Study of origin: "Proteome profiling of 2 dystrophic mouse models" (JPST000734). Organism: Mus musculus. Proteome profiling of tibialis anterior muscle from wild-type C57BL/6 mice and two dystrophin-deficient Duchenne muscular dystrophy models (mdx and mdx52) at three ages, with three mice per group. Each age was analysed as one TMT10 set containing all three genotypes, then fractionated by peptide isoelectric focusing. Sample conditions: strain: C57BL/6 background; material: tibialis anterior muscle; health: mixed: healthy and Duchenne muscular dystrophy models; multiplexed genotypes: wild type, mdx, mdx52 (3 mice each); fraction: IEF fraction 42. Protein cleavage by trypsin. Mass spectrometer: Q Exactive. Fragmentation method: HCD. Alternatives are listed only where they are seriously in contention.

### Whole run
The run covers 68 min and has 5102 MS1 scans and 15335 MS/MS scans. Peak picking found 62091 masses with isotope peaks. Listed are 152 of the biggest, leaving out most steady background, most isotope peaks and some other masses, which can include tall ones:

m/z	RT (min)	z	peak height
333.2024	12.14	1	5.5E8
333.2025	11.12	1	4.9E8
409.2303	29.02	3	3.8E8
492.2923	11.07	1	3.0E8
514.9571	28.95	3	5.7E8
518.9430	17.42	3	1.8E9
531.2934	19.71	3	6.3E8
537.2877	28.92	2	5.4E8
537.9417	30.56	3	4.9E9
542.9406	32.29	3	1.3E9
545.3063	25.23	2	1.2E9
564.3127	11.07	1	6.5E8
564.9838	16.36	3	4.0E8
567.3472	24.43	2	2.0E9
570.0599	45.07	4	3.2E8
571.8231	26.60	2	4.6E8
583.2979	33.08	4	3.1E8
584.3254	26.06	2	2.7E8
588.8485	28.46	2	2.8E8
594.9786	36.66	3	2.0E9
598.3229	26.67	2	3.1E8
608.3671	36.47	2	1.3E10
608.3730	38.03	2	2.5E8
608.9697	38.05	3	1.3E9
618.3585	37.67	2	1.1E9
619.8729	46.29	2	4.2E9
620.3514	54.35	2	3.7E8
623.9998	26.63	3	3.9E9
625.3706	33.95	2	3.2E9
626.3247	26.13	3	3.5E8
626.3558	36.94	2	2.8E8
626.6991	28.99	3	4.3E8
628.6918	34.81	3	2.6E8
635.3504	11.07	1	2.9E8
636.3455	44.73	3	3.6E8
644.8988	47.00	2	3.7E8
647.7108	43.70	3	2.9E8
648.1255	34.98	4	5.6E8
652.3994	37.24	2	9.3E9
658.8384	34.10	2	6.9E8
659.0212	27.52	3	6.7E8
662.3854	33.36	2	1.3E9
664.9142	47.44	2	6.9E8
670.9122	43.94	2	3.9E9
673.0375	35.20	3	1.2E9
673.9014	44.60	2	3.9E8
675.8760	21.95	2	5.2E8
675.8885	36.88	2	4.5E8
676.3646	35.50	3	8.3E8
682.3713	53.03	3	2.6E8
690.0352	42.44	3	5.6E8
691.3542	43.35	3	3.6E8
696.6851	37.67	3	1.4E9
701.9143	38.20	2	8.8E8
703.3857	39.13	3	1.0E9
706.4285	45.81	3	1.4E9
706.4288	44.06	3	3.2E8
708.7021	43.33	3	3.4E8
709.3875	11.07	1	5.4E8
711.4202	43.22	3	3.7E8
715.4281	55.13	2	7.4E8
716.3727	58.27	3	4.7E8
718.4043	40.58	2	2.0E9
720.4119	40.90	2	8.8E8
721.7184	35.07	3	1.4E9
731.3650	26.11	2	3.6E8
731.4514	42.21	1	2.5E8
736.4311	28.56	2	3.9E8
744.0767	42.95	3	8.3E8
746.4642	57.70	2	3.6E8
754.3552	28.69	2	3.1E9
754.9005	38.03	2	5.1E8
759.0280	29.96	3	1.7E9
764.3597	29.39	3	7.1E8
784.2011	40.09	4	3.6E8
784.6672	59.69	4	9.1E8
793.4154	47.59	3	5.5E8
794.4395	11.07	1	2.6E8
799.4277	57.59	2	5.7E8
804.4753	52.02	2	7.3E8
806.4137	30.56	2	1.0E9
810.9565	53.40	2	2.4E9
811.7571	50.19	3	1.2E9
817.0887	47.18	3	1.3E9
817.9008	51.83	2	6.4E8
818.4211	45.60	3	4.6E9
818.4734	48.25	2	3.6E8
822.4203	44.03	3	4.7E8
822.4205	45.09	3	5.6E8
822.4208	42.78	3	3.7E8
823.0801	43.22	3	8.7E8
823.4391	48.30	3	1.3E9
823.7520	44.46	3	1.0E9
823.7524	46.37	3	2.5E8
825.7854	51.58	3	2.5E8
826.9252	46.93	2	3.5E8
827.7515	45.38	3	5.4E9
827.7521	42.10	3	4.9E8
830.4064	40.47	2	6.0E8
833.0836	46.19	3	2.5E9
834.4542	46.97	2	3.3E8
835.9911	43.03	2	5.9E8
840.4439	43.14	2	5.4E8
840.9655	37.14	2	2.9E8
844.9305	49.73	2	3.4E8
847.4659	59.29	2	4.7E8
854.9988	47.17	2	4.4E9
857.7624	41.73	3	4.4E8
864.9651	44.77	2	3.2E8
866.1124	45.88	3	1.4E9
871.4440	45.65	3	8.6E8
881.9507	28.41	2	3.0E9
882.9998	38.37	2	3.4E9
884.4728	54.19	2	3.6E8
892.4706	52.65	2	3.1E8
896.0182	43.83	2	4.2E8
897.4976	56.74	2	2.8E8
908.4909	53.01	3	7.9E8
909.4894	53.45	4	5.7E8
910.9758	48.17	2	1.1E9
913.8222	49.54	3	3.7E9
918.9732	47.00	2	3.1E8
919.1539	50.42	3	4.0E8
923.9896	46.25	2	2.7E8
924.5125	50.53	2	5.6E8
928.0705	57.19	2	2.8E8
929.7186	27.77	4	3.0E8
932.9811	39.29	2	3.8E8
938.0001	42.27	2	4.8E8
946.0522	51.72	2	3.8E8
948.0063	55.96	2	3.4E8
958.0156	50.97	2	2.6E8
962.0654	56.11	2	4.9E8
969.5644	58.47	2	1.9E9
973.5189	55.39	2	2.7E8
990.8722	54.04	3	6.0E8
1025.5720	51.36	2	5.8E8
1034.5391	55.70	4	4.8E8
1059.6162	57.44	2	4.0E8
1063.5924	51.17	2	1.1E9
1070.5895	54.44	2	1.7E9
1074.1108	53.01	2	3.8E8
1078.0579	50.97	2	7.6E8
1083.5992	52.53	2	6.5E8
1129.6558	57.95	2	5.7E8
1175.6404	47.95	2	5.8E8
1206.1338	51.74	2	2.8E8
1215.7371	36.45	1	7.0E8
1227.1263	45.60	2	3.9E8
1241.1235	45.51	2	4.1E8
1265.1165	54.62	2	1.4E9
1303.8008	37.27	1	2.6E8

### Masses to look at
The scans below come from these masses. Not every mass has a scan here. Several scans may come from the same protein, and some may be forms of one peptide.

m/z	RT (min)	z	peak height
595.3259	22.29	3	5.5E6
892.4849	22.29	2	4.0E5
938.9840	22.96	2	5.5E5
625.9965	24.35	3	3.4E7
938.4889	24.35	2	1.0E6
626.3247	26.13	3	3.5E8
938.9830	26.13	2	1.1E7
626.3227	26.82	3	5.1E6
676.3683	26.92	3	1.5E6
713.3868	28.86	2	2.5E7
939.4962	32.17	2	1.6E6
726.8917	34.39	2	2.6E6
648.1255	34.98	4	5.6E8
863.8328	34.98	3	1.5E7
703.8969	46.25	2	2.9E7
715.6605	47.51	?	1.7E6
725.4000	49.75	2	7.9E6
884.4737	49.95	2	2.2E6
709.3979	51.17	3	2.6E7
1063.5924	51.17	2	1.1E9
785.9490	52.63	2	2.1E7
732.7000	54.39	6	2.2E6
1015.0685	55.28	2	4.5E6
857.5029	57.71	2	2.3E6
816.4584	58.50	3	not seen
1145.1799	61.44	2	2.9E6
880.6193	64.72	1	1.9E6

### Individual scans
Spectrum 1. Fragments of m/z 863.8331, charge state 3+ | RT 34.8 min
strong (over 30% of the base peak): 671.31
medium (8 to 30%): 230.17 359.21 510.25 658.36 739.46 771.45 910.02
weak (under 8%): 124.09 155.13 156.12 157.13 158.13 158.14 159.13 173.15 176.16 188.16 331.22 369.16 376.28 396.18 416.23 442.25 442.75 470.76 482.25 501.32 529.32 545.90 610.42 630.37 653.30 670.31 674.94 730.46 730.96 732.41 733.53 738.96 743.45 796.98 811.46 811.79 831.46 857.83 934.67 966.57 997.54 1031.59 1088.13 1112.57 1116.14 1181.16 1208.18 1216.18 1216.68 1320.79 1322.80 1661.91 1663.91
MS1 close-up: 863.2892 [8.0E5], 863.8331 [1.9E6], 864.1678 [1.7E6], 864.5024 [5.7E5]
Sequence: [TMT6plex]-EGLELPEDEEEK[TMT6plex]K[TMT6plex]K[TMT6plex] - 0.99
Protein: Heat shock protein HSP 90-beta (Hsp90ab1, P11499) (or a close relative)
Assigned peaks:
* 230.17 = whole tag
* 658.36 = b4
* 771.45 = b5
* 739.46 = y6²⁺
* 910.02 = y9²⁺
* 359.21 = b1
* 529.32 = b3
* 416.23 = b2
* 331.22 = a1
* 376.28 = y1
* 545.90 = y3²⁺
* 501.32 = a3
* 674.94 = y5²⁺
* 1112.57 = b8
* 610.42 = y4²⁺
* 630.37 = a4
* 966.57 = y10²⁺
* 733.53 = y2
* 1116.14 = y13²⁺
* 743.45 = a5
* 796.98 = y7²⁺
* 730.96 = y6-H2O²⁺ M+1
* 730.46 = y6-H2O²⁺
* 997.54 = b7
* 857.83 = parent-H2O³⁺

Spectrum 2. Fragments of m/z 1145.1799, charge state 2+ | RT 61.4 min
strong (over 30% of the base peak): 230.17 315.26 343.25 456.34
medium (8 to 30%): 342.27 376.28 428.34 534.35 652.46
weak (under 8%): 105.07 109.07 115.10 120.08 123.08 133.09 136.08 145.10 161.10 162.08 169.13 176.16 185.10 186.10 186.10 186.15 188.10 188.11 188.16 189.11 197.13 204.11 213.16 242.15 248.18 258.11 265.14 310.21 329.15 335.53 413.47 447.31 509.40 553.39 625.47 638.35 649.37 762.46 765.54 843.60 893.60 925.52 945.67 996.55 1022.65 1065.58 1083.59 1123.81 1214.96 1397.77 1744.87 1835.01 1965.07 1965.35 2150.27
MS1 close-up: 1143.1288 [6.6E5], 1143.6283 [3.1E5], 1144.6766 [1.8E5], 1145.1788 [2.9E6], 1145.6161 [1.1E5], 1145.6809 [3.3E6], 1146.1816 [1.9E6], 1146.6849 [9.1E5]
Sequence: [TMT6plex]-LLPVLQEALSAYLDSAK[TMT6plex] - 0.99
Protein: Exopolyphosphatase PRUNE1 (Prune1, Q8BIW1)
Assigned peaks:
* 230.17 = whole tag
* 343.25 = b1
* 456.34 = b2
* 315.26 = a1
* 534.35 = y3
* 376.28 = y1
* 652.46 = b4
* 428.34 = a2
* 649.37 = y4
* 996.55 = y7
* 447.31 = y2
* 765.54 = b5
* 169.13 = internal PV-CO
* 925.52 = y6
* 197.13 = internal PV
* 1083.59 = y8
* 310.21 = internal LPV
* 762.46 = y5
* 242.15 = internal LQ
* 893.60 = b6
* 136.08 = imm Y
* 258.11 = internal QE
* 213.16 = internal VL
* 553.39 = b3
* 1022.65 = b7
* 1065.58 = y8-H2O
* 329.15 = internal QEA
* 638.35 = internal PVLQEA

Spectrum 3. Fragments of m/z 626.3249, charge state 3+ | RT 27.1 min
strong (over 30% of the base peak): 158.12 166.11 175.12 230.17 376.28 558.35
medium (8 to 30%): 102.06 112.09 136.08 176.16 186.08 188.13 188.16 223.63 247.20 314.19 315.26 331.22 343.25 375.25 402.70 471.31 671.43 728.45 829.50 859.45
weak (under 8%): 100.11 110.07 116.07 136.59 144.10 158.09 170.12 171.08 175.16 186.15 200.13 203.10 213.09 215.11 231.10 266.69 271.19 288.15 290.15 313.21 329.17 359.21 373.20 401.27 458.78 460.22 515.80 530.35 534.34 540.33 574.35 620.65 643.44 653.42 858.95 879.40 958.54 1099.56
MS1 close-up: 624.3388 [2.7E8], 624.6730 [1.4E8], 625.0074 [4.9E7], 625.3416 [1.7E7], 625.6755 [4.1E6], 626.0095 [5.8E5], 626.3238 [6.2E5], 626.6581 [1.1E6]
Sequence: [TMT6plex]-LQSIGTENTEEN[Deamidated]RR - 0.98
Protein: Fructose-bisphosphate aldolase A (Aldoa, P05064)
Assigned peaks:
* 230.17 = whole tag
* 166.11 = y2²⁺
* 175.12 = y1
* 558.35 = b3
* 471.31 = b2
* 331.22 = y2
* 343.25 = b1
* 102.06 = imm E
* 671.43 = b4
* 728.45 = b5
* 112.09 = imm R-NH3
* 223.63 = y3²⁺
* 314.19 = y2-NH3
* 829.50 = b6
* 315.26 = a1
* 540.33 = b3-H2O
* 643.44 = a4
* 653.42 = b4-H2O
* 460.22 = y7²⁺
* 158.09 = y1-NH3
* 313.21 = y2-H2O
* 530.35 = a3
* 231.10 = internal TE
* 213.09 = internal TE-H2O
* 288.15 = y4²⁺
* 215.11 = y3-NH3²⁺
* 958.54 = b7
* 620.65 = parent-NH3³⁺
* 203.10 = internal TE-CO

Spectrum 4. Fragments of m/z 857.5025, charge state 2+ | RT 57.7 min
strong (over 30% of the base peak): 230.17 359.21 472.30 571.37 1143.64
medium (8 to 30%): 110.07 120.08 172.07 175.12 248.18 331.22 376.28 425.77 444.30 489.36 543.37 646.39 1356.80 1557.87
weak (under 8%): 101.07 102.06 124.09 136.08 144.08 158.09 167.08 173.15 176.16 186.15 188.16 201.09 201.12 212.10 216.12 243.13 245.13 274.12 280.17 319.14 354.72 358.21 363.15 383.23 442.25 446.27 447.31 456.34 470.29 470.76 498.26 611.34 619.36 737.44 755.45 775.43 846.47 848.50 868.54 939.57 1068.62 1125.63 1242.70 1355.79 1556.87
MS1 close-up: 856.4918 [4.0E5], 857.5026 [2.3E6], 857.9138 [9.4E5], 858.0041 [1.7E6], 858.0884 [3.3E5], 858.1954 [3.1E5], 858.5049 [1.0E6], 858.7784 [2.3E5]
Sequence: [TMT6plex]-ELVPSLAEISALSR - 0.99
Protein: Pleckstrin homology domain-containing family H member 3 (Plekhh3, Q8VCE9)
Assigned peaks:
* 472.30 = b2
* 359.21 = b1
* 571.37 = b3
* 230.17 = whole tag
* 1143.64 = y11
* 331.22 = a1
* 444.30 = a2
* 543.37 = a3
* 175.12 = y1
* 646.39 = y6
* 1356.80 = y13 M+1
* 498.26 = internal PSLAE
* 1242.70 = y12
* 1355.79 = y13
* 737.44 = b5-H2O
* 158.09 = y1-NH3
* 848.50 = parent-H2O²⁺
* 1125.63 = y11-H2O
* 1068.62 = b8
* 755.45 = b5
* 446.27 = y4
* 201.09 = internal AE
* 939.57 = b7
* 245.13 = y2-NH3
* 102.06 = imm E
* 611.34 = internal PSLAEI
* 358.21 = y3-NH3
* 868.54 = b6
* 243.13 = internal EI
* 846.47 = y8
* 201.12 = internal SL
* 775.43 = y7

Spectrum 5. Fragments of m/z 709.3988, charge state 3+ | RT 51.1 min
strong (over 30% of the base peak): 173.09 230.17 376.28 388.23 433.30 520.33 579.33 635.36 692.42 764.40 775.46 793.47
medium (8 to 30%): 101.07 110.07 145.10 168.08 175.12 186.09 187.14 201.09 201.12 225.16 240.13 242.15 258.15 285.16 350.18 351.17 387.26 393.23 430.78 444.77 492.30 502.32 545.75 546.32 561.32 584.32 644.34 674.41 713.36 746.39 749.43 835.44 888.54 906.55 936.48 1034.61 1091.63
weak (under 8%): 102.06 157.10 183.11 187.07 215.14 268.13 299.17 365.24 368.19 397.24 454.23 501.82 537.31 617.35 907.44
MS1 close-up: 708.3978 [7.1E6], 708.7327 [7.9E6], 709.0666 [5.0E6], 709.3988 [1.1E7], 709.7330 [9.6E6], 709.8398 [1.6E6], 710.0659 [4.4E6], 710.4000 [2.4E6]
Sequence: [TMT6plex]-YVSLTIQGVTAEDSGK[TMT6plex] - 0.99
Protein: Myomesin 2 (Myom2, Q14BI5)
Assigned peaks:
* 520.33 = y3
* 793.47 = b5
* 230.17 = whole tag
* 433.30 = y2
* 775.46 = b5-H2O
* 635.36 = y4
* 376.28 = y1
* 579.33 = b3
* 692.42 = b4
* 764.40 = y5
* 173.09 = internal TA
* 492.30 = b2
* 393.23 = b1
* 186.09 = internal QG
* 888.54 = b6-H2O
* 145.10 = internal TA-CO
* 240.13 = internal GVT-H2O
* 936.48 = y7
* 906.55 = b6
* 101.07 = imm Q
* 835.44 = y6
* 674.41 = b4-H2O
* 561.32 = b3-H2O
* 242.15 = internal IQ
* 187.14 = internal LT-CO
* 746.39 = y5-H2O
* 285.16 = internal QGV
* 201.09 = internal AE
* 1091.63 = b8
* 1034.61 = b7
* 258.15 = internal GVT
* 201.12 = internal SL
* 502.32 = y3-H2O
* 299.17 = internal IQG
* 183.11 = internal SL-H2O
* 157.10 = internal GV
* 365.24 = a1
* 617.35 = y4-H2O
* 215.14 = internal LT
* 102.06 = imm E

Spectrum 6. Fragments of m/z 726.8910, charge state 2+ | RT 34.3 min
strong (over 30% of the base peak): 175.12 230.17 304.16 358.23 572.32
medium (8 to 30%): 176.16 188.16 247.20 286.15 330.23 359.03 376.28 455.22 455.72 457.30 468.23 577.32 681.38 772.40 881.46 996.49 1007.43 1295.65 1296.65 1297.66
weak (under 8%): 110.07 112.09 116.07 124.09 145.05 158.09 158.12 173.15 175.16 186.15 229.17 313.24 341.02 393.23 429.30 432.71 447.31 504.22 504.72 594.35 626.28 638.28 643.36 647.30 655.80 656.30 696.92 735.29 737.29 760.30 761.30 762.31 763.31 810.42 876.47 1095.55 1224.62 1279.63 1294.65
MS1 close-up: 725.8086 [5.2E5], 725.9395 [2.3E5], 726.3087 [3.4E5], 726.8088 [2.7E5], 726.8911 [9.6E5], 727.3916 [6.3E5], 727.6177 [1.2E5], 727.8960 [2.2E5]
Sequence: [TMT6plex]-QVDAESW[Dioxidation]K[TMT6plex] - 0.90
Protein: Threonine--tRNA ligase 1, cytoplasmic (Tars1, Q9D0R2)
Assigned peaks:
* 230.17 = whole tag
* 358.23 = b1
* 572.32 = b3
* 376.28 = y1
* 881.46 = y5
* 330.23 = a1
* 577.32 = y2-NH3
* 681.38 = y3
* 457.30 = b2
* 772.40 = b5
* 996.49 = y6
* 1095.55 = y7
* 643.36 = b4
* 429.30 = a2
* 594.35 = y2
* 810.42 = y4

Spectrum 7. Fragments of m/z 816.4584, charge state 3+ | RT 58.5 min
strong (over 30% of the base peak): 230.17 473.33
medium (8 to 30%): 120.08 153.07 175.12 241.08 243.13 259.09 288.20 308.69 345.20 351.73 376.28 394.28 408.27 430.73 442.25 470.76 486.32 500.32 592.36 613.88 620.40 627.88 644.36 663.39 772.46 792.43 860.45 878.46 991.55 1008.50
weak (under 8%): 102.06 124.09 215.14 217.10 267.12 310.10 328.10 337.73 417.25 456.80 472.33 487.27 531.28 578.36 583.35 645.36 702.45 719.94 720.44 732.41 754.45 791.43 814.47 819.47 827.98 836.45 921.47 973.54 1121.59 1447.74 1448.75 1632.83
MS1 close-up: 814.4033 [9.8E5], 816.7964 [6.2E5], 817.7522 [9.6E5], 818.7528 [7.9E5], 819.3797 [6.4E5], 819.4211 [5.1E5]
Sequence: [TMT6plex]-DK[TMT6plex]LPSPSAALSEFVEELR as its M+1 isotope - 0.99
Protein: Myosin XVIIIb (Myo18b, E9PV66)
Assigned peaks:
* 230.17 = whole tag
* 627.88 = b8²⁺
* 592.36 = b7²⁺
* 288.20 = y2
* 500.32 = b5²⁺
* 175.12 = y1
* 663.39 = b9²⁺
* 408.27 = b3²⁺
* 120.08 = imm F
* 345.20 = b1
* 1008.50 = y8
* 792.43 = y6
* 351.73 = b2²⁺
* 720.44 = b10²⁺ M+1
* 702.45 = b2
* 1448.75 = y13 M+1
* 827.98 = b12²⁺
* 417.25 = y3
* 645.36 = y5
* 1121.59 = y9
* 583.35 = b7-H2O²⁺
* 102.06 = imm E
* 1447.74 = y13
* 719.94 = b10²⁺
* 754.45 = b11-H2O²⁺
* 921.47 = y7
* 456.80 = b4²⁺

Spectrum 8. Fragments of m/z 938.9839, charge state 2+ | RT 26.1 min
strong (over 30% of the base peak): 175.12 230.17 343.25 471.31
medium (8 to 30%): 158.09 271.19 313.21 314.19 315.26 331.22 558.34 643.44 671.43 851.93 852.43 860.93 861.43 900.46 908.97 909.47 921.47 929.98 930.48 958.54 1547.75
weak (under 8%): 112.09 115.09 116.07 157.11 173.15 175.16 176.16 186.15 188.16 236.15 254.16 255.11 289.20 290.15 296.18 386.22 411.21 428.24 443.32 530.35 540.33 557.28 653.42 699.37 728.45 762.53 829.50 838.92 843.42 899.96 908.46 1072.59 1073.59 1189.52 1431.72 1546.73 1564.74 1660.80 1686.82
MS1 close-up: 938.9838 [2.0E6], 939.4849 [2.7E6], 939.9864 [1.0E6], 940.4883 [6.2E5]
Same neutral mass as scan 3, at another charge. Recurring here: scan 3's b2, b3, b4, b5, b6, b7, y1 and y2.
Sequence: [TMT6plex]-LQSIGTENTEEN[Deamidated]RR - 0.99
Protein: Fructose-bisphosphate aldolase A (Aldoa, P05064)
Assigned peaks:
* 175.12 = y1
* 230.17 = whole tag
* 343.25 = b1
* 471.31 = b2
* 331.22 = y2
* 930.48 = parent-NH3²⁺
* 315.26 = a1
* 558.34 = b3
* 313.21 = y2-H2O
* 671.43 = b4
* 852.43 = b13²⁺ M+1
* 929.98 = parent-H2O²⁺
* 158.09 = y1-NH3
* 643.44 = a4
* 851.93 = b13²⁺
* 1547.75 = b12 M+1
* 958.54 = b7
* 314.19 = y2-NH3
* 540.33 = b3-H2O
* 530.35 = a3
* 728.45 = b5
* 112.09 = imm R-NH3
* 443.32 = a2
* 653.42 = b4-H2O
* 1546.73 = b12
* 428.24 = y3-H2O
* 157.11 = y1-H2O
* 829.50 = b6
* 1431.72 = b11
* 557.28 = y4-H2O
* 1189.52 = y10-NH3
* 1072.59 = b8
* 843.42 = b13-NH3²⁺

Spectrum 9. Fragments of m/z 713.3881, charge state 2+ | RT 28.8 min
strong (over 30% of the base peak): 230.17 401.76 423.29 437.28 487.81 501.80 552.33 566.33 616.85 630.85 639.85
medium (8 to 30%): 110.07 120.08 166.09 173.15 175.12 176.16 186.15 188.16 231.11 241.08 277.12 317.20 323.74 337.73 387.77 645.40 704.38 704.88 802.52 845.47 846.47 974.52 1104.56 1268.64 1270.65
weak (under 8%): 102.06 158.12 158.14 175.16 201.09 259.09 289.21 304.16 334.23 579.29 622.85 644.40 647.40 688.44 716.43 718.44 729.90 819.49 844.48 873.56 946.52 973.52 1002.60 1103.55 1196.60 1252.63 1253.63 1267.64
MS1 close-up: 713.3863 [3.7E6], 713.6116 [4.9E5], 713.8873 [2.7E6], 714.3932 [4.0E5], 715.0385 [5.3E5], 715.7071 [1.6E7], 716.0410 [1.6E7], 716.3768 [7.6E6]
Sequence: [TMT6plex]-SK[TMT6plex]QAEEEF - 0.98
Protein: Threonine--tRNA ligase 1, cytoplasmic (Tars1, Q9D0R2)
Assigned peaks:
* 230.17 = whole tag
* 501.80 = b5²⁺
* 566.33 = b6²⁺
* 630.85 = b7²⁺
* 437.28 = b4²⁺
* 120.08 = imm F
* 166.09 = y1
* 277.12 = y2-H2O
* 317.20 = b1
* 704.88 = parent-NH3²⁺
* 802.52 = b3
* 704.38 = parent-H2O²⁺
* 289.21 = a1
* 1002.60 = b5
* 102.06 = imm E
* 873.56 = b4

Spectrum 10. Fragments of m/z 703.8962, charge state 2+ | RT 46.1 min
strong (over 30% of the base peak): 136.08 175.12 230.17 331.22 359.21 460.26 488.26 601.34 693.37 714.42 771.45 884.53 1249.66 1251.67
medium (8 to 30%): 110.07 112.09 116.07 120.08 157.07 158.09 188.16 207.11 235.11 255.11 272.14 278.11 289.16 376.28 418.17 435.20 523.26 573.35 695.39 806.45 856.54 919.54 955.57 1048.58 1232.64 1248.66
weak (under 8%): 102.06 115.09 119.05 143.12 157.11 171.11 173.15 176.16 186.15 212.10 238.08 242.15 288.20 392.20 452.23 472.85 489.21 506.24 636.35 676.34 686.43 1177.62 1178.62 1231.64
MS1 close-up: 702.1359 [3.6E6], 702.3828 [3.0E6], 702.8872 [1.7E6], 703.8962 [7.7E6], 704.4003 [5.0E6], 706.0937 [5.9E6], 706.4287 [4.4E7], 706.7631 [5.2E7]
Sequence: [TMT6plex]-EELIGIAYNR - 0.99
Protein: Fermitin family homolog 2 (Fermt2, Q8CIB5)
Assigned peaks:
* 488.26 = b2
* 771.45 = b5
* 230.17 = whole tag
* 601.34 = b3
* 175.12 = y1
* 136.08 = imm Y
* 359.21 = b1
* 884.53 = b6
* 714.42 = b4
* 331.22 = a1
* 693.37 = y6
* 460.26 = a2
* 955.57 = b7
* 919.54 = y8
* 272.14 = y2-NH3
* 158.09 = y1-NH3
* 1048.58 = y9
* 806.45 = y7
* 573.35 = a3
* 207.11 = internal AY-CO
* 856.54 = a6
* 112.09 = imm R-NH3
* 695.39 = parent-NH3²⁺
* 523.26 = y4
* 435.20 = y3-NH3
* 235.11 = internal AY
* 278.11 = internal YN
* 289.16 = y2
* 143.12 = internal IG-CO
* 686.43 = a4
* 506.24 = y4-NH3
* 676.34 = y6-NH3
* 242.15 = internal GIA
* 636.35 = y5
* 102.06 = imm E
* 452.23 = y3
* 171.11 = internal IG
* 157.11 = y1-H2O

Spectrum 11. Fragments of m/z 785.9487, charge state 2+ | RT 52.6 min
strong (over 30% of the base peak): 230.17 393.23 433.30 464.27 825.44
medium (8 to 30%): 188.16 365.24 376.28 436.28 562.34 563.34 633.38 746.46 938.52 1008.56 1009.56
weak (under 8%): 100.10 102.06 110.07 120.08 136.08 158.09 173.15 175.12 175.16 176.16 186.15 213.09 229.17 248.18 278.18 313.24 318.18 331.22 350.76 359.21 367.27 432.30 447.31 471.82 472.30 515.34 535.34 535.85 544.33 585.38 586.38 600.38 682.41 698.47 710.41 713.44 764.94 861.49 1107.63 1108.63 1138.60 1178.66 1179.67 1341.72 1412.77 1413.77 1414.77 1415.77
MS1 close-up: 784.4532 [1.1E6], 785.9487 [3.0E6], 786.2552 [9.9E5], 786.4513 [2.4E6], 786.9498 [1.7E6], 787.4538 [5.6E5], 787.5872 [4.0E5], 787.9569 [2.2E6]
Sequence: [TMT6plex]-YAVFDLAEGK[TMT6plex] - 0.99
Protein: Myomesin 2 (Myom2, Q14BI5)
Assigned peaks:
* 230.17 = whole tag
* 464.27 = b2
* 393.23 = b1
* 433.30 = y2
* 825.44 = b5
* 563.34 = b3
* 746.46 = y5
* 365.24 = a1
* 562.34 = y3
* 376.28 = y1
* 633.38 = y4
* 436.28 = a2
* 1009.56 = b7
* 1008.56 = y7
* 938.52 = b6
* 861.49 = y6
* 120.08 = imm F
* 535.34 = a3
* 710.41 = b4
* 1179.67 = y9 M+1
* 1178.66 = y9
* 1108.63 = y8 M+1
* 1107.63 = y8
* 136.08 = imm Y
* 1138.60 = b8
* 544.33 = y3-H2O
* 102.06 = imm E
* 682.41 = a4

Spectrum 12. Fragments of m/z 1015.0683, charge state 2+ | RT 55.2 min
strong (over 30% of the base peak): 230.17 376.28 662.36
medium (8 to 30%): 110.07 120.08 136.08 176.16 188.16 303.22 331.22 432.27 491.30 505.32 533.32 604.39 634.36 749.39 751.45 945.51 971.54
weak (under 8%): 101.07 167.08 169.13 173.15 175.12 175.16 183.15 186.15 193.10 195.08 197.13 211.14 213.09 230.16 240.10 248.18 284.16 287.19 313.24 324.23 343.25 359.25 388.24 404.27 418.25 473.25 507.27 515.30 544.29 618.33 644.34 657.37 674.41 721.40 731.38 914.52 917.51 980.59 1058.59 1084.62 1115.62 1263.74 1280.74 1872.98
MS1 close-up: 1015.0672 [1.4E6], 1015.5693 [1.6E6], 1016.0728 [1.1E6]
Sequence: [TMT6plex]-TTTESPVIGYFIDK[TMT6plex] - 0.99
Protein: Myomesin 2 (Myom2, Q14BI5)
Assigned peaks:
* 230.17 = whole tag
* 376.28 = y1
* 662.36 = b4
* 749.39 = b5
* 331.22 = b1
* 491.30 = y2
* 945.51 = b7
* 120.08 = imm F
* 634.36 = a4
* 533.32 = b3
* 432.27 = b2
* 971.54 = y6
* 751.45 = y4
* 136.08 = imm Y
* 505.32 = a3
* 303.22 = a1
* 604.39 = y3
* 721.40 = a5
* 197.13 = internal PV
* 169.13 = internal PV-CO
* 731.38 = b5-H2O
* 1280.74 = y9
* 1058.59 = b8
* 515.30 = b3-H2O
* 917.51 = a7
* 284.16 = internal SPV
* 359.25 = y1-NH3
* 914.52 = y5
* 644.34 = b4-H2O
* 404.27 = a2
* 1115.62 = b9
* 1084.62 = y7

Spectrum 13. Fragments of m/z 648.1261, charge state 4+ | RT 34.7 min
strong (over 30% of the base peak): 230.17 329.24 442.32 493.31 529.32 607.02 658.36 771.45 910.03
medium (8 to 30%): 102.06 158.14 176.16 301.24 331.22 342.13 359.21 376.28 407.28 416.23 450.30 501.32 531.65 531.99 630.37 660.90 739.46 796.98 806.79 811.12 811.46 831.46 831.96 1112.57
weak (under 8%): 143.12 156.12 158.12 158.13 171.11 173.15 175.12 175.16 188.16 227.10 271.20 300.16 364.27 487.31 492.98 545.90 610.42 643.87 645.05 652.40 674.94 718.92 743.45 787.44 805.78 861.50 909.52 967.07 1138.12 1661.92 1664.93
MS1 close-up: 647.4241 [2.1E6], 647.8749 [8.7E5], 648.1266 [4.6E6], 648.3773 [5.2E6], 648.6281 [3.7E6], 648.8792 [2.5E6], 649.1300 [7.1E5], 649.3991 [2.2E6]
The same neutral mass as scan 1, in a different charge state and at about the same time. Shared peaks include that scan's b8, y1, y3²⁺, y4²⁺, y5²⁺, y6²⁺, y7²⁺ and y9²⁺.
Sequence: [TMT6plex]-EGLELPEDEEEK[TMT6plex]K[TMT6plex]K[TMT6plex] - 0.99
Protein: Heat shock protein HSP 90-beta (Hsp90ab1, P11499) (or a close relative)
Assigned peaks:
* 658.36 = b4
* 230.17 = whole tag
* 493.31 = y6³⁺
* 529.32 = b3
* 910.03 = y9²⁺
* 607.02 = y9³⁺
* 771.45 = b5
* 416.23 = b2
* 630.37 = a4
* 359.21 = b1
* 501.32 = a3
* 376.28 = y1
* 1112.57 = b8
* 531.99 = y7³⁺ M+1
* 407.28 = y4³⁺
* 102.06 = imm E
* 531.65 = y7³⁺
* 739.46 = y6²⁺
* 450.30 = y5³⁺
* 331.22 = a1
* 796.98 = y7²⁺
* 342.13 = internal PED
* 364.27 = y3³⁺
* 487.31 = internal EK[TMT6plex]
* 674.94 = y5²⁺
* 743.45 = a5
* 545.90 = y3²⁺
* 171.11 = internal GL
* 861.50 = y8²⁺
* 143.12 = internal GL-CO
* 610.42 = y4²⁺
* 300.16 = internal GLE
* 227.10 = internal PE
* 643.87 = parent-NH3⁴⁺

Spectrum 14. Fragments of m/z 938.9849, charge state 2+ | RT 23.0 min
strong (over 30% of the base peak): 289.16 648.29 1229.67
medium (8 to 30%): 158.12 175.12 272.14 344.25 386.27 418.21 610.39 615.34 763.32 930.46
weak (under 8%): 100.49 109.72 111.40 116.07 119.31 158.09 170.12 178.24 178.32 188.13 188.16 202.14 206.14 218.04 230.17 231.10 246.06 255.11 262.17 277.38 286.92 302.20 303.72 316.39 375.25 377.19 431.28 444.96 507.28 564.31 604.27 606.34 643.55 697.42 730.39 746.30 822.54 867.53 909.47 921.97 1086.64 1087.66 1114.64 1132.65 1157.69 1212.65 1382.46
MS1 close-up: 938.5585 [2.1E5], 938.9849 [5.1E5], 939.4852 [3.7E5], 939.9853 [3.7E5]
Sequence: [TMT6plex]-RLQSIGTEN[Deamidated]TEENR - 0.85
Protein: Fructose-bisphosphate aldolase A (Aldoa, P05064)
Assigned peaks:
* 648.29 = y5
* 289.16 = y2
* 1229.67 = b9
* 930.46 = parent-NH3²⁺
* 272.14 = y2-NH3
* 175.12 = y1
* 418.21 = y3
* 763.32 = y6
* 386.27 = b1
* 610.39 = b3-NH3
* 615.34 = b9²⁺
* 1114.64 = b8
* 230.17 = whole tag
* 158.09 = y1-NH3
* 697.42 = b4-NH3
* 606.34 = b9-H2O²⁺
* 1212.65 = b9-NH3
* 1086.64 = a8
* 746.30 = y6-NH3
* 867.53 = b6-NH3
* 730.39 = b11²⁺
* 231.10 = internal TE

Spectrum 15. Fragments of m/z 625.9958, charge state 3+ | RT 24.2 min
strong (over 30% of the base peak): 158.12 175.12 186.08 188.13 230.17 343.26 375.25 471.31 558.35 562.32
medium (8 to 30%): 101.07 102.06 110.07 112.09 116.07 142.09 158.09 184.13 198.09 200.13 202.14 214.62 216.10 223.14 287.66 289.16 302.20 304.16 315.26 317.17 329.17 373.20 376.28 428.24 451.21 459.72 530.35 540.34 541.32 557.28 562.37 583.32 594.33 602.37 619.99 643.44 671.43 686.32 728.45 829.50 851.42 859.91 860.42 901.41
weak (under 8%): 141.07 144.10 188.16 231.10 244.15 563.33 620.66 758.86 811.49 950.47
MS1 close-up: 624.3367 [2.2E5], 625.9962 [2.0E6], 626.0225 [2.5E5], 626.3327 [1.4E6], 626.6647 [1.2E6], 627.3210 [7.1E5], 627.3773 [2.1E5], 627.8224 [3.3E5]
Compared with scan 3, the neutral mass is about 0.99 Da lighter. Recurring here: scan 3's b1, b2, b3, b4, b5, b6 and y1. Moved by the same mass, divided by the ion's charge: that scan's y3²⁺ to 223.14, y4²⁺ to 287.66, y7²⁺ to 459.72.
Sequence: [TMT6plex]-LQSIGTENTEENRR - 0.99
Protein: Fructose-bisphosphate aldolase A (Aldoa, P05064)
Assigned peaks:
* 230.17 = whole tag
* 175.12 = y1
* 558.35 = b3
* 471.31 = b2
* 343.26 = b1
* 223.14 = y3²⁺
* 728.45 = b5
* 112.09 = imm R-NH3
* 459.72 = y7²⁺
* 671.43 = b4
* 102.06 = imm E
* 315.26 = a1
* 530.35 = a3
* 540.34 = b3-H2O
* 557.28 = y4-NH3
* 428.24 = y3-NH3
* 829.50 = b6
* 541.32 = b3-NH3
* 686.32 = y5-NH3
* 643.44 = a4
* 158.09 = y1-NH3
* 451.21 = y7-NH3²⁺
* 901.41 = y7-NH3
* 287.66 = y4²⁺
* 198.09 = internal QS-H2O
* 216.10 = internal QS
* 619.99 = parent-H2O³⁺
* 101.07 = imm Q
* 214.62 = y3-NH3²⁺
* 811.49 = b6-H2O
* 231.10 = internal TE
* 758.86 = y13-NH3²⁺

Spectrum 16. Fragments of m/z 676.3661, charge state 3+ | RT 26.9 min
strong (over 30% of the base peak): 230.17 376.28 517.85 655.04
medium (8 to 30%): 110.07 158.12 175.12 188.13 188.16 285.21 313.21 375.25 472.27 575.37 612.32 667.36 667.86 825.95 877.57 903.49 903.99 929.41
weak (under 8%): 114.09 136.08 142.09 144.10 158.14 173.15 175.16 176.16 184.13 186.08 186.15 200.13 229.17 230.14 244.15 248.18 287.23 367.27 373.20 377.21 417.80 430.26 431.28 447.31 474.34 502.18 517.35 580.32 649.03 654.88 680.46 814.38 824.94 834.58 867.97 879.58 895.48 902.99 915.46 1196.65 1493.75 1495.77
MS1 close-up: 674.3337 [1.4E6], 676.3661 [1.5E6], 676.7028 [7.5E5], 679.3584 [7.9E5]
Sequence: [TMT6plex]-M[Oxidation]PSDSDDSLTK[TMT6plex]K[TMT6plex] - 0.65
Protein: Ral GTPase-activating protein subunit alpha-1 (Ralgapa1, Q6GYP7) (or a close relative), if the peptide is right
Assigned peaks:
* 230.17 = whole tag
* 655.04 = parent-CH4SO³⁺
* 517.85 = y5²⁺
* 376.28 = y1
* 612.32 = b4-CH4SO
* 825.95 = y11²⁺
* 575.37 = y6²⁺
* 929.41 = b7-CH4SO
* 814.38 = b6-CH4SO
* 377.21 = b1
* 474.34 = y4²⁺
* 834.58 = y3
* 417.80 = y3²⁺
* 367.27 = y2²⁺
* 502.18 = internal PSDSD

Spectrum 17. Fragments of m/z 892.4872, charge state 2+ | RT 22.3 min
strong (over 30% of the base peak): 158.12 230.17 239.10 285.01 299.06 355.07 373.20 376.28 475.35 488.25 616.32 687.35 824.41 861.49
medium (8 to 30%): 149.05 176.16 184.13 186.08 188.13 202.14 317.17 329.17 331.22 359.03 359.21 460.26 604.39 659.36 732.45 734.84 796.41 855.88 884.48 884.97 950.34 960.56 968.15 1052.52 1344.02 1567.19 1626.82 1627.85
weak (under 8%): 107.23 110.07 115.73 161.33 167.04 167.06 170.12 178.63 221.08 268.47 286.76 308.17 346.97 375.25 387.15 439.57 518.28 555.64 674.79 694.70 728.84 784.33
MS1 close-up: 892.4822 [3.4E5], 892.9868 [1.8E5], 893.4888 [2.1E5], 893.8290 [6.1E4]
Sequence: [TMT6plex]-EEQAHVEQEVK[TMT6plex] - 0.99
Protein: Macrophage scavenger receptor types I and II (Msr1, P30204)
Assigned peaks:
* 376.28 = y1
* 230.17 = whole tag
* 488.25 = b2
* 687.35 = b4
* 616.32 = b3
* 824.41 = b5
* 475.35 = y2
* 861.49 = y5
* 359.21 = b1
* 331.22 = a1
* 960.56 = y6
* 732.45 = y4
* 659.36 = a4
* 604.39 = y3
* 460.26 = a2
* 796.41 = a5
* 1052.52 = b7
* 387.15 = internal EQE
* 308.17 = internal AHV
* 110.07 = imm H

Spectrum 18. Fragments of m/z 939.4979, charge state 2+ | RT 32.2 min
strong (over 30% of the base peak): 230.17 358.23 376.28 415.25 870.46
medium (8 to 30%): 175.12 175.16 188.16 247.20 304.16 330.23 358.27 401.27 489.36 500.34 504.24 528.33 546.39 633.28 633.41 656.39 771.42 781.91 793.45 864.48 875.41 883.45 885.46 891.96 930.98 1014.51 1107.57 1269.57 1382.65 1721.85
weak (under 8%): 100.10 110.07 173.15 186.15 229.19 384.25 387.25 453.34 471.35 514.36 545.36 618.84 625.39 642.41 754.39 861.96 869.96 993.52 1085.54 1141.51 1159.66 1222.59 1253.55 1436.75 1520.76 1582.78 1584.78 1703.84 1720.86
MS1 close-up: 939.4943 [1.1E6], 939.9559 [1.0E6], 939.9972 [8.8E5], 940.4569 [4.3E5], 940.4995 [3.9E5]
Sequence: [TMT6plex]-QGLQDNEAC[Carbamidomethyl]SGLK[TMT6plex] - 0.99
Protein: Myosin XVIIIb (Myo18b, E9PV66)
Assigned peaks:
* 230.17 = whole tag
* 376.28 = y1
* 358.23 = b1
* 415.25 = b2
* 771.42 = b5
* 330.23 = a1
* 528.33 = b3
* 500.34 = a3
* 633.41 = y4
* 656.39 = b4
* 864.48 = y6
* 358.27 = y1-H2O
* 546.39 = y3
* 793.45 = y5
* 885.46 = b6
* 1014.51 = b7
* 489.36 = y2
* 1107.57 = y8
* 930.98 = parent-NH3²⁺
* 1222.59 = y9
* 993.52 = y7
* 1520.76 = y12
* 471.35 = y2-H2O
* 1085.54 = b8
* 754.39 = b5-NH3
* 387.25 = a2

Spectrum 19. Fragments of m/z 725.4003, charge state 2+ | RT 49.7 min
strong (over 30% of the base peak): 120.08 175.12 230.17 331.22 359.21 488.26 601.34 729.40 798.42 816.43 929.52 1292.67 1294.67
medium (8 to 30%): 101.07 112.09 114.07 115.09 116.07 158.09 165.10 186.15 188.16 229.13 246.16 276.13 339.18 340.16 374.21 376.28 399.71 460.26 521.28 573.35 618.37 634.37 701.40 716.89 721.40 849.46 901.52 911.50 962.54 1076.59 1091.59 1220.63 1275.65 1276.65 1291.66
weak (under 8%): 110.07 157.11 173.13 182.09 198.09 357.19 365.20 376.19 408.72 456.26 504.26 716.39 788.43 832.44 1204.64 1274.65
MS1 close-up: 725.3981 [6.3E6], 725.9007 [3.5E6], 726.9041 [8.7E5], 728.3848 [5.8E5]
Sequence: [TMT6plex]-EELQSLFQAR - 0.99
Protein: Myosin XVIIIb (Myo18b, E9PV66)
Assigned peaks:
* 230.17 = whole tag
* 488.26 = b2
* 120.08 = imm F
* 175.12 = y1
* 359.21 = b1
* 816.43 = b5
* 601.34 = b3
* 331.22 = a1
* 729.40 = b4
* 798.42 = b5-H2O
* 929.52 = b6
* 962.54 = y8
* 158.09 = y1-NH3
* 460.26 = a2
* 276.13 = internal FQ
* 1091.59 = y9
* 911.50 = b6-H2O
* 721.40 = y6
* 849.46 = y7
* 1076.59 = b7
* 101.07 = imm Q
* 246.16 = y2
* 229.13 = y2-NH3
* 901.52 = a6
* 112.09 = imm R-NH3
* 573.35 = a3
* 716.89 = parent-NH3²⁺
* 634.37 = y5
* 374.21 = y3
* 521.28 = y4
* 701.40 = a4
* 716.39 = parent-H2O²⁺
* 357.19 = y3-NH3
* 504.26 = y4-NH3
* 788.43 = a5
* 832.44 = y7-NH3
* 1204.64 = b8
* 157.11 = y1-H2O

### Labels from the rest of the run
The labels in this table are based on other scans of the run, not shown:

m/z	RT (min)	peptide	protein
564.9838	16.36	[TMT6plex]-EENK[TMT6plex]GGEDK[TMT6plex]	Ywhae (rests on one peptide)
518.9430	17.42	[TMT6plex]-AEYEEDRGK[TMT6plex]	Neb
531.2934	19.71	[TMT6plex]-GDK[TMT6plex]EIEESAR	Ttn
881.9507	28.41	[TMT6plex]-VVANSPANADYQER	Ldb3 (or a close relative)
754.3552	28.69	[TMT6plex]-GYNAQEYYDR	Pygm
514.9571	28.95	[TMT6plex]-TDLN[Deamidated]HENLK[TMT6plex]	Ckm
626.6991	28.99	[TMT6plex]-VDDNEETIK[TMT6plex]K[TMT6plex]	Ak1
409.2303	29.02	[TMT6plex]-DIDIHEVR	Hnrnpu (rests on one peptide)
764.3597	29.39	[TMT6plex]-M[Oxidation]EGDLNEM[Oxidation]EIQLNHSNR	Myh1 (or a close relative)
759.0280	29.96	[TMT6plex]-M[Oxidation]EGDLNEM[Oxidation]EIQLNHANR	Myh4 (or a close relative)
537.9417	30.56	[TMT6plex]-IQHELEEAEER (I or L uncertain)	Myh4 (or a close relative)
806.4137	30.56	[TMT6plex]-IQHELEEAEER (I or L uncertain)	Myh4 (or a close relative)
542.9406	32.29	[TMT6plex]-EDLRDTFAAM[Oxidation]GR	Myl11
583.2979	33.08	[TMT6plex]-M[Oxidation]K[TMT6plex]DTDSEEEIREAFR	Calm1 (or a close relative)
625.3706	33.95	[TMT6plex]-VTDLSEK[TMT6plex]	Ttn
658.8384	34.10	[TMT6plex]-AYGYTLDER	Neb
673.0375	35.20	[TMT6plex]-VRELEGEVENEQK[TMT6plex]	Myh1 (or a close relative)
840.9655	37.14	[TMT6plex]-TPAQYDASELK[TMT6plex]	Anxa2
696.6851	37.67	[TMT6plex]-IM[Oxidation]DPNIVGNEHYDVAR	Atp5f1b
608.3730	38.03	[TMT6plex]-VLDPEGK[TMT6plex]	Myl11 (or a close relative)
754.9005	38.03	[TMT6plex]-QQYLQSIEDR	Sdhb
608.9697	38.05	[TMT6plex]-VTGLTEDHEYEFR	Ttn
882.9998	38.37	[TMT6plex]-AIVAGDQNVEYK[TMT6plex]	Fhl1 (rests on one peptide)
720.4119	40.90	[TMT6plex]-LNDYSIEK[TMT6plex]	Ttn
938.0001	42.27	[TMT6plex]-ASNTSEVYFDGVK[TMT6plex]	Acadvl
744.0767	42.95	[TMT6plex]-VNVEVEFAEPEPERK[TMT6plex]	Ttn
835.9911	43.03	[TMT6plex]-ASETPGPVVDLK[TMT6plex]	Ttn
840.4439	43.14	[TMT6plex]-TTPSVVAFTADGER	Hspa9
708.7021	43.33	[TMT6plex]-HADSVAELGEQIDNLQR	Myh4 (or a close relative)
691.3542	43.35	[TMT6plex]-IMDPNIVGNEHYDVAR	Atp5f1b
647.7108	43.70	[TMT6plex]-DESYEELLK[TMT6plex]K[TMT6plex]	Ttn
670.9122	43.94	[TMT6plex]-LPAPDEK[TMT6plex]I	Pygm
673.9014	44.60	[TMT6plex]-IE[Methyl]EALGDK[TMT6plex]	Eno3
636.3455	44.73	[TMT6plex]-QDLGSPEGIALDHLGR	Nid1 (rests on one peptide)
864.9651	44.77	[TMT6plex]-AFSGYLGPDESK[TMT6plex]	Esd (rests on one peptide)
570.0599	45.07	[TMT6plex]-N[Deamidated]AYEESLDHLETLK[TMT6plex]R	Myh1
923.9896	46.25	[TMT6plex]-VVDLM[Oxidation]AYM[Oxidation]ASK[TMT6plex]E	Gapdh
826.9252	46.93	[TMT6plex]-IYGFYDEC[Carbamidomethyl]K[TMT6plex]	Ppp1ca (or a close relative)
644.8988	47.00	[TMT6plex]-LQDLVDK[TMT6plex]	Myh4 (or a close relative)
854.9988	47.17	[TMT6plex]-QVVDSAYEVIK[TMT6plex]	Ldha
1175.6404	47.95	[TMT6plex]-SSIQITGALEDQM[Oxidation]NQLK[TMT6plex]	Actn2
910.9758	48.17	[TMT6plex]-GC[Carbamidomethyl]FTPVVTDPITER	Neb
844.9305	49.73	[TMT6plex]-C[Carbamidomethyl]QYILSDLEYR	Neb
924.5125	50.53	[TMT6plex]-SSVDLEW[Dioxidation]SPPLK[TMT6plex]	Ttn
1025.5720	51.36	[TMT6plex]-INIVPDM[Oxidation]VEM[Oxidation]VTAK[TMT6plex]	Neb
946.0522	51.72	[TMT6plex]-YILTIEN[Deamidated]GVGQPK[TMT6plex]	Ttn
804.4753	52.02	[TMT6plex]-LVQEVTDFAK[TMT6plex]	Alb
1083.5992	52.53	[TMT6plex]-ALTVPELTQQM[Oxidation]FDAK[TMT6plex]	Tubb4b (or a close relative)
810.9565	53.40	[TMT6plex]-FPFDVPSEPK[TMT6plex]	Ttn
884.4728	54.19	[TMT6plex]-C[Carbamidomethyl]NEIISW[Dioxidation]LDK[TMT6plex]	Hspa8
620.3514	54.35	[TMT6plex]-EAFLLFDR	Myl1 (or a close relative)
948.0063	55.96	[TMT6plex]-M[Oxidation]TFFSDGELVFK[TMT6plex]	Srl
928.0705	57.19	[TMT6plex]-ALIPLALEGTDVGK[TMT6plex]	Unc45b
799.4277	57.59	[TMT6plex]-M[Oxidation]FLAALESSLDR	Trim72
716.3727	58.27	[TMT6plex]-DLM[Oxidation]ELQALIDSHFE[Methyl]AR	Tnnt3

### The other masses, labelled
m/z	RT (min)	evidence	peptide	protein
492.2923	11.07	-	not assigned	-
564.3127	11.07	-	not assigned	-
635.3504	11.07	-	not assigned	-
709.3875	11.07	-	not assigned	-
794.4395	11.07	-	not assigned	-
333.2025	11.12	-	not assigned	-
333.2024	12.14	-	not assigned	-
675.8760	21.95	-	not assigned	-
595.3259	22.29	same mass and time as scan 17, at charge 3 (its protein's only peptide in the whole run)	[TMT6plex]-EEQAHVEQEVK[TMT6plex]	Msr1 (rests on one peptide)
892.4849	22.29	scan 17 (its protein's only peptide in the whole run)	[TMT6plex]-EEQAHVEQEVK[TMT6plex]	Msr1 (rests on one peptide)
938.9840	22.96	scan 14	[TMT6plex]-RLQSIGTEN[Deamidated]TEENR	Aldoa
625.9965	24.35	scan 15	[TMT6plex]-LQSIGTENTEENRR	Aldoa
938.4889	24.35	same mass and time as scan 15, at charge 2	[TMT6plex]-LQSIGTENTEENRR	Aldoa
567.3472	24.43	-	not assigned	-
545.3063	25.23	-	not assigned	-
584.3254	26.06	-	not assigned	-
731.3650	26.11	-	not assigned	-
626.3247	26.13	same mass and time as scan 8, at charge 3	[TMT6plex]-LQSIGTENTEEN[Deamidated]RR	Aldoa
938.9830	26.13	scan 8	[TMT6plex]-LQSIGTENTEEN[Deamidated]RR	Aldoa
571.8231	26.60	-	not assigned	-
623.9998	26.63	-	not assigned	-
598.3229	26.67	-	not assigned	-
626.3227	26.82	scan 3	[TMT6plex]-LQSIGTENTEEN[Deamidated]RR	Aldoa
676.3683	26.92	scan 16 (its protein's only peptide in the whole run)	[TMT6plex]-M[Oxidation]PSDSDDSLTK[TMT6plex]K[TMT6plex] (uncertain)	Ralgapa1 (or a close relative), if the peptide is right (rests on one peptide)
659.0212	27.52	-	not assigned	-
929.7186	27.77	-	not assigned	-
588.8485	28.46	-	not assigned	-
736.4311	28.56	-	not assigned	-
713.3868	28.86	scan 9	[TMT6plex]-SK[TMT6plex]QAEEEF	Tars1
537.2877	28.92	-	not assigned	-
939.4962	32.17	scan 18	[TMT6plex]-QGLQDNEAC[Carbamidomethyl]SGLK[TMT6plex]	Myo18b
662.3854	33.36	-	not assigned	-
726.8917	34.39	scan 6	[TMT6plex]-QVDAESW[Dioxidation]K[TMT6plex]	Tars1
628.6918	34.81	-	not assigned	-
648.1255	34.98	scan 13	[TMT6plex]-EGLELPEDEEEK[TMT6plex]K[TMT6plex]K[TMT6plex]	Hsp90ab1 (or a close relative)
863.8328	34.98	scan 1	[TMT6plex]-EGLELPEDEEEK[TMT6plex]K[TMT6plex]K[TMT6plex]	Hsp90ab1 (or a close relative)
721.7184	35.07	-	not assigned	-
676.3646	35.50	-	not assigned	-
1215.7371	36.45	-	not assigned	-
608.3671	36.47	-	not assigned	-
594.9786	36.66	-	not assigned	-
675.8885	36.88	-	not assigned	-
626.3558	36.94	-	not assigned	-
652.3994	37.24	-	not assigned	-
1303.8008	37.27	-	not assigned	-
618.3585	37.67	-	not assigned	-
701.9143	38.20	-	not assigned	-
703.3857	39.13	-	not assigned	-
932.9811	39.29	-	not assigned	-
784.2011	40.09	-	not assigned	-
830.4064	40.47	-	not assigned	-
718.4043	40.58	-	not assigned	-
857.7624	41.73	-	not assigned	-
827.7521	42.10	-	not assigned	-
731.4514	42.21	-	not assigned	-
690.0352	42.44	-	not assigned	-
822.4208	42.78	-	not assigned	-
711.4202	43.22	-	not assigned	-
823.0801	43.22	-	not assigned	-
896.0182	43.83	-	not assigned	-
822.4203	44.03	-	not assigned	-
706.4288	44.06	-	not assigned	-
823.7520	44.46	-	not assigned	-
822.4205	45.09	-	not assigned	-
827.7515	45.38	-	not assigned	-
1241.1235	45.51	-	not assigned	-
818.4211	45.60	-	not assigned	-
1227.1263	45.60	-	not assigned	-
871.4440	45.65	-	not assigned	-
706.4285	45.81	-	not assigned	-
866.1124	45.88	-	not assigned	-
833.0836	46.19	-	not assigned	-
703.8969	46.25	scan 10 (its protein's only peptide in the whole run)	[TMT6plex]-EELIGIAYNR	Fermt2 (rests on one peptide)
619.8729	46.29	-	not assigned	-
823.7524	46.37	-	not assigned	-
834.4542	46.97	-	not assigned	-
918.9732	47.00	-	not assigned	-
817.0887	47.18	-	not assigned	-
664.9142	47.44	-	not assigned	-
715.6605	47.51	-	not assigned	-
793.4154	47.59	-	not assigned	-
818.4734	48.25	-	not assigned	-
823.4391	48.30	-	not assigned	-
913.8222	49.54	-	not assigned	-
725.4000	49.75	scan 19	[TMT6plex]-EELQSLFQAR	Myo18b
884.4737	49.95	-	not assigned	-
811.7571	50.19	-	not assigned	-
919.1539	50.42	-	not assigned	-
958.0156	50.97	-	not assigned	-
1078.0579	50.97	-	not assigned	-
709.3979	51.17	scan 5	[TMT6plex]-YVSLTIQGVTAEDSGK[TMT6plex]	Myom2
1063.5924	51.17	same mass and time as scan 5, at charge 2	[TMT6plex]-YVSLTIQGVTAEDSGK[TMT6plex]	Myom2
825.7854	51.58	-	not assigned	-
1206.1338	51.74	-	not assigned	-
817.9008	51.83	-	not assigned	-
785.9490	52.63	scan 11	[TMT6plex]-YAVFDLAEGK[TMT6plex]	Myom2
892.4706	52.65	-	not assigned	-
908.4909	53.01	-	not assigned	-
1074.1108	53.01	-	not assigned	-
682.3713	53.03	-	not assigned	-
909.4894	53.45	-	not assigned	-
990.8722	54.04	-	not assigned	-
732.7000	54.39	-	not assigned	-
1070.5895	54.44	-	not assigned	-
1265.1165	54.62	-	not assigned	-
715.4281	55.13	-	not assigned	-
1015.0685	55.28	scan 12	[TMT6plex]-TTTESPVIGYFIDK[TMT6plex]	Myom2
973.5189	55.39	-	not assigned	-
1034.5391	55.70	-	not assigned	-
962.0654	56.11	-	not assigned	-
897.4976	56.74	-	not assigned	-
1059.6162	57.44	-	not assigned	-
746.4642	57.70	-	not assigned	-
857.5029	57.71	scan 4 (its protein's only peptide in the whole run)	[TMT6plex]-ELVPSLAEISALSR	Plekhh3 (rests on one peptide)
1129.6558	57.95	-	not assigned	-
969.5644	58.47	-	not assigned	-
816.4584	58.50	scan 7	[TMT6plex]-DK[TMT6plex]LPSPSAALSEFVEELR as its M+1 isotope	Myo18b
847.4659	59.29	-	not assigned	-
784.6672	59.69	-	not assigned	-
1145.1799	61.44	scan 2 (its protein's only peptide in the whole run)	[TMT6plex]-LLPVLQEALSAYLDSAK[TMT6plex]	Prune1 (rests on one peptide)
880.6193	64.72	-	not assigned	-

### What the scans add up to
- Scans 3, 8, 14 and 15: 2 peptides of Fructose-bisphosphate aldolase A (Aldoa, P05064). These scans cover residues 43-57 of its 364 residues.
- Scans 5, 11 and 12: 3 peptides of Myomesin 2 (Myom2, Q14BI5). These scans cover residues 408-421, 570-579 and 1400-1415 of its 1463 residues.
- Scans 6 and 9: 2 peptides of Threonine--tRNA ligase 1, cytoplasmic (Tars1, Q9D0R2). These scans cover residues 91-98 and 715-722 of its 722 residues.
- Scans 7, 18 and 19: 3 peptides of Myosin XVIIIb (Myo18b, E9PV66). These scans cover residues 929-941, 1165-1174 and 2281-2298 of its 2605 residues.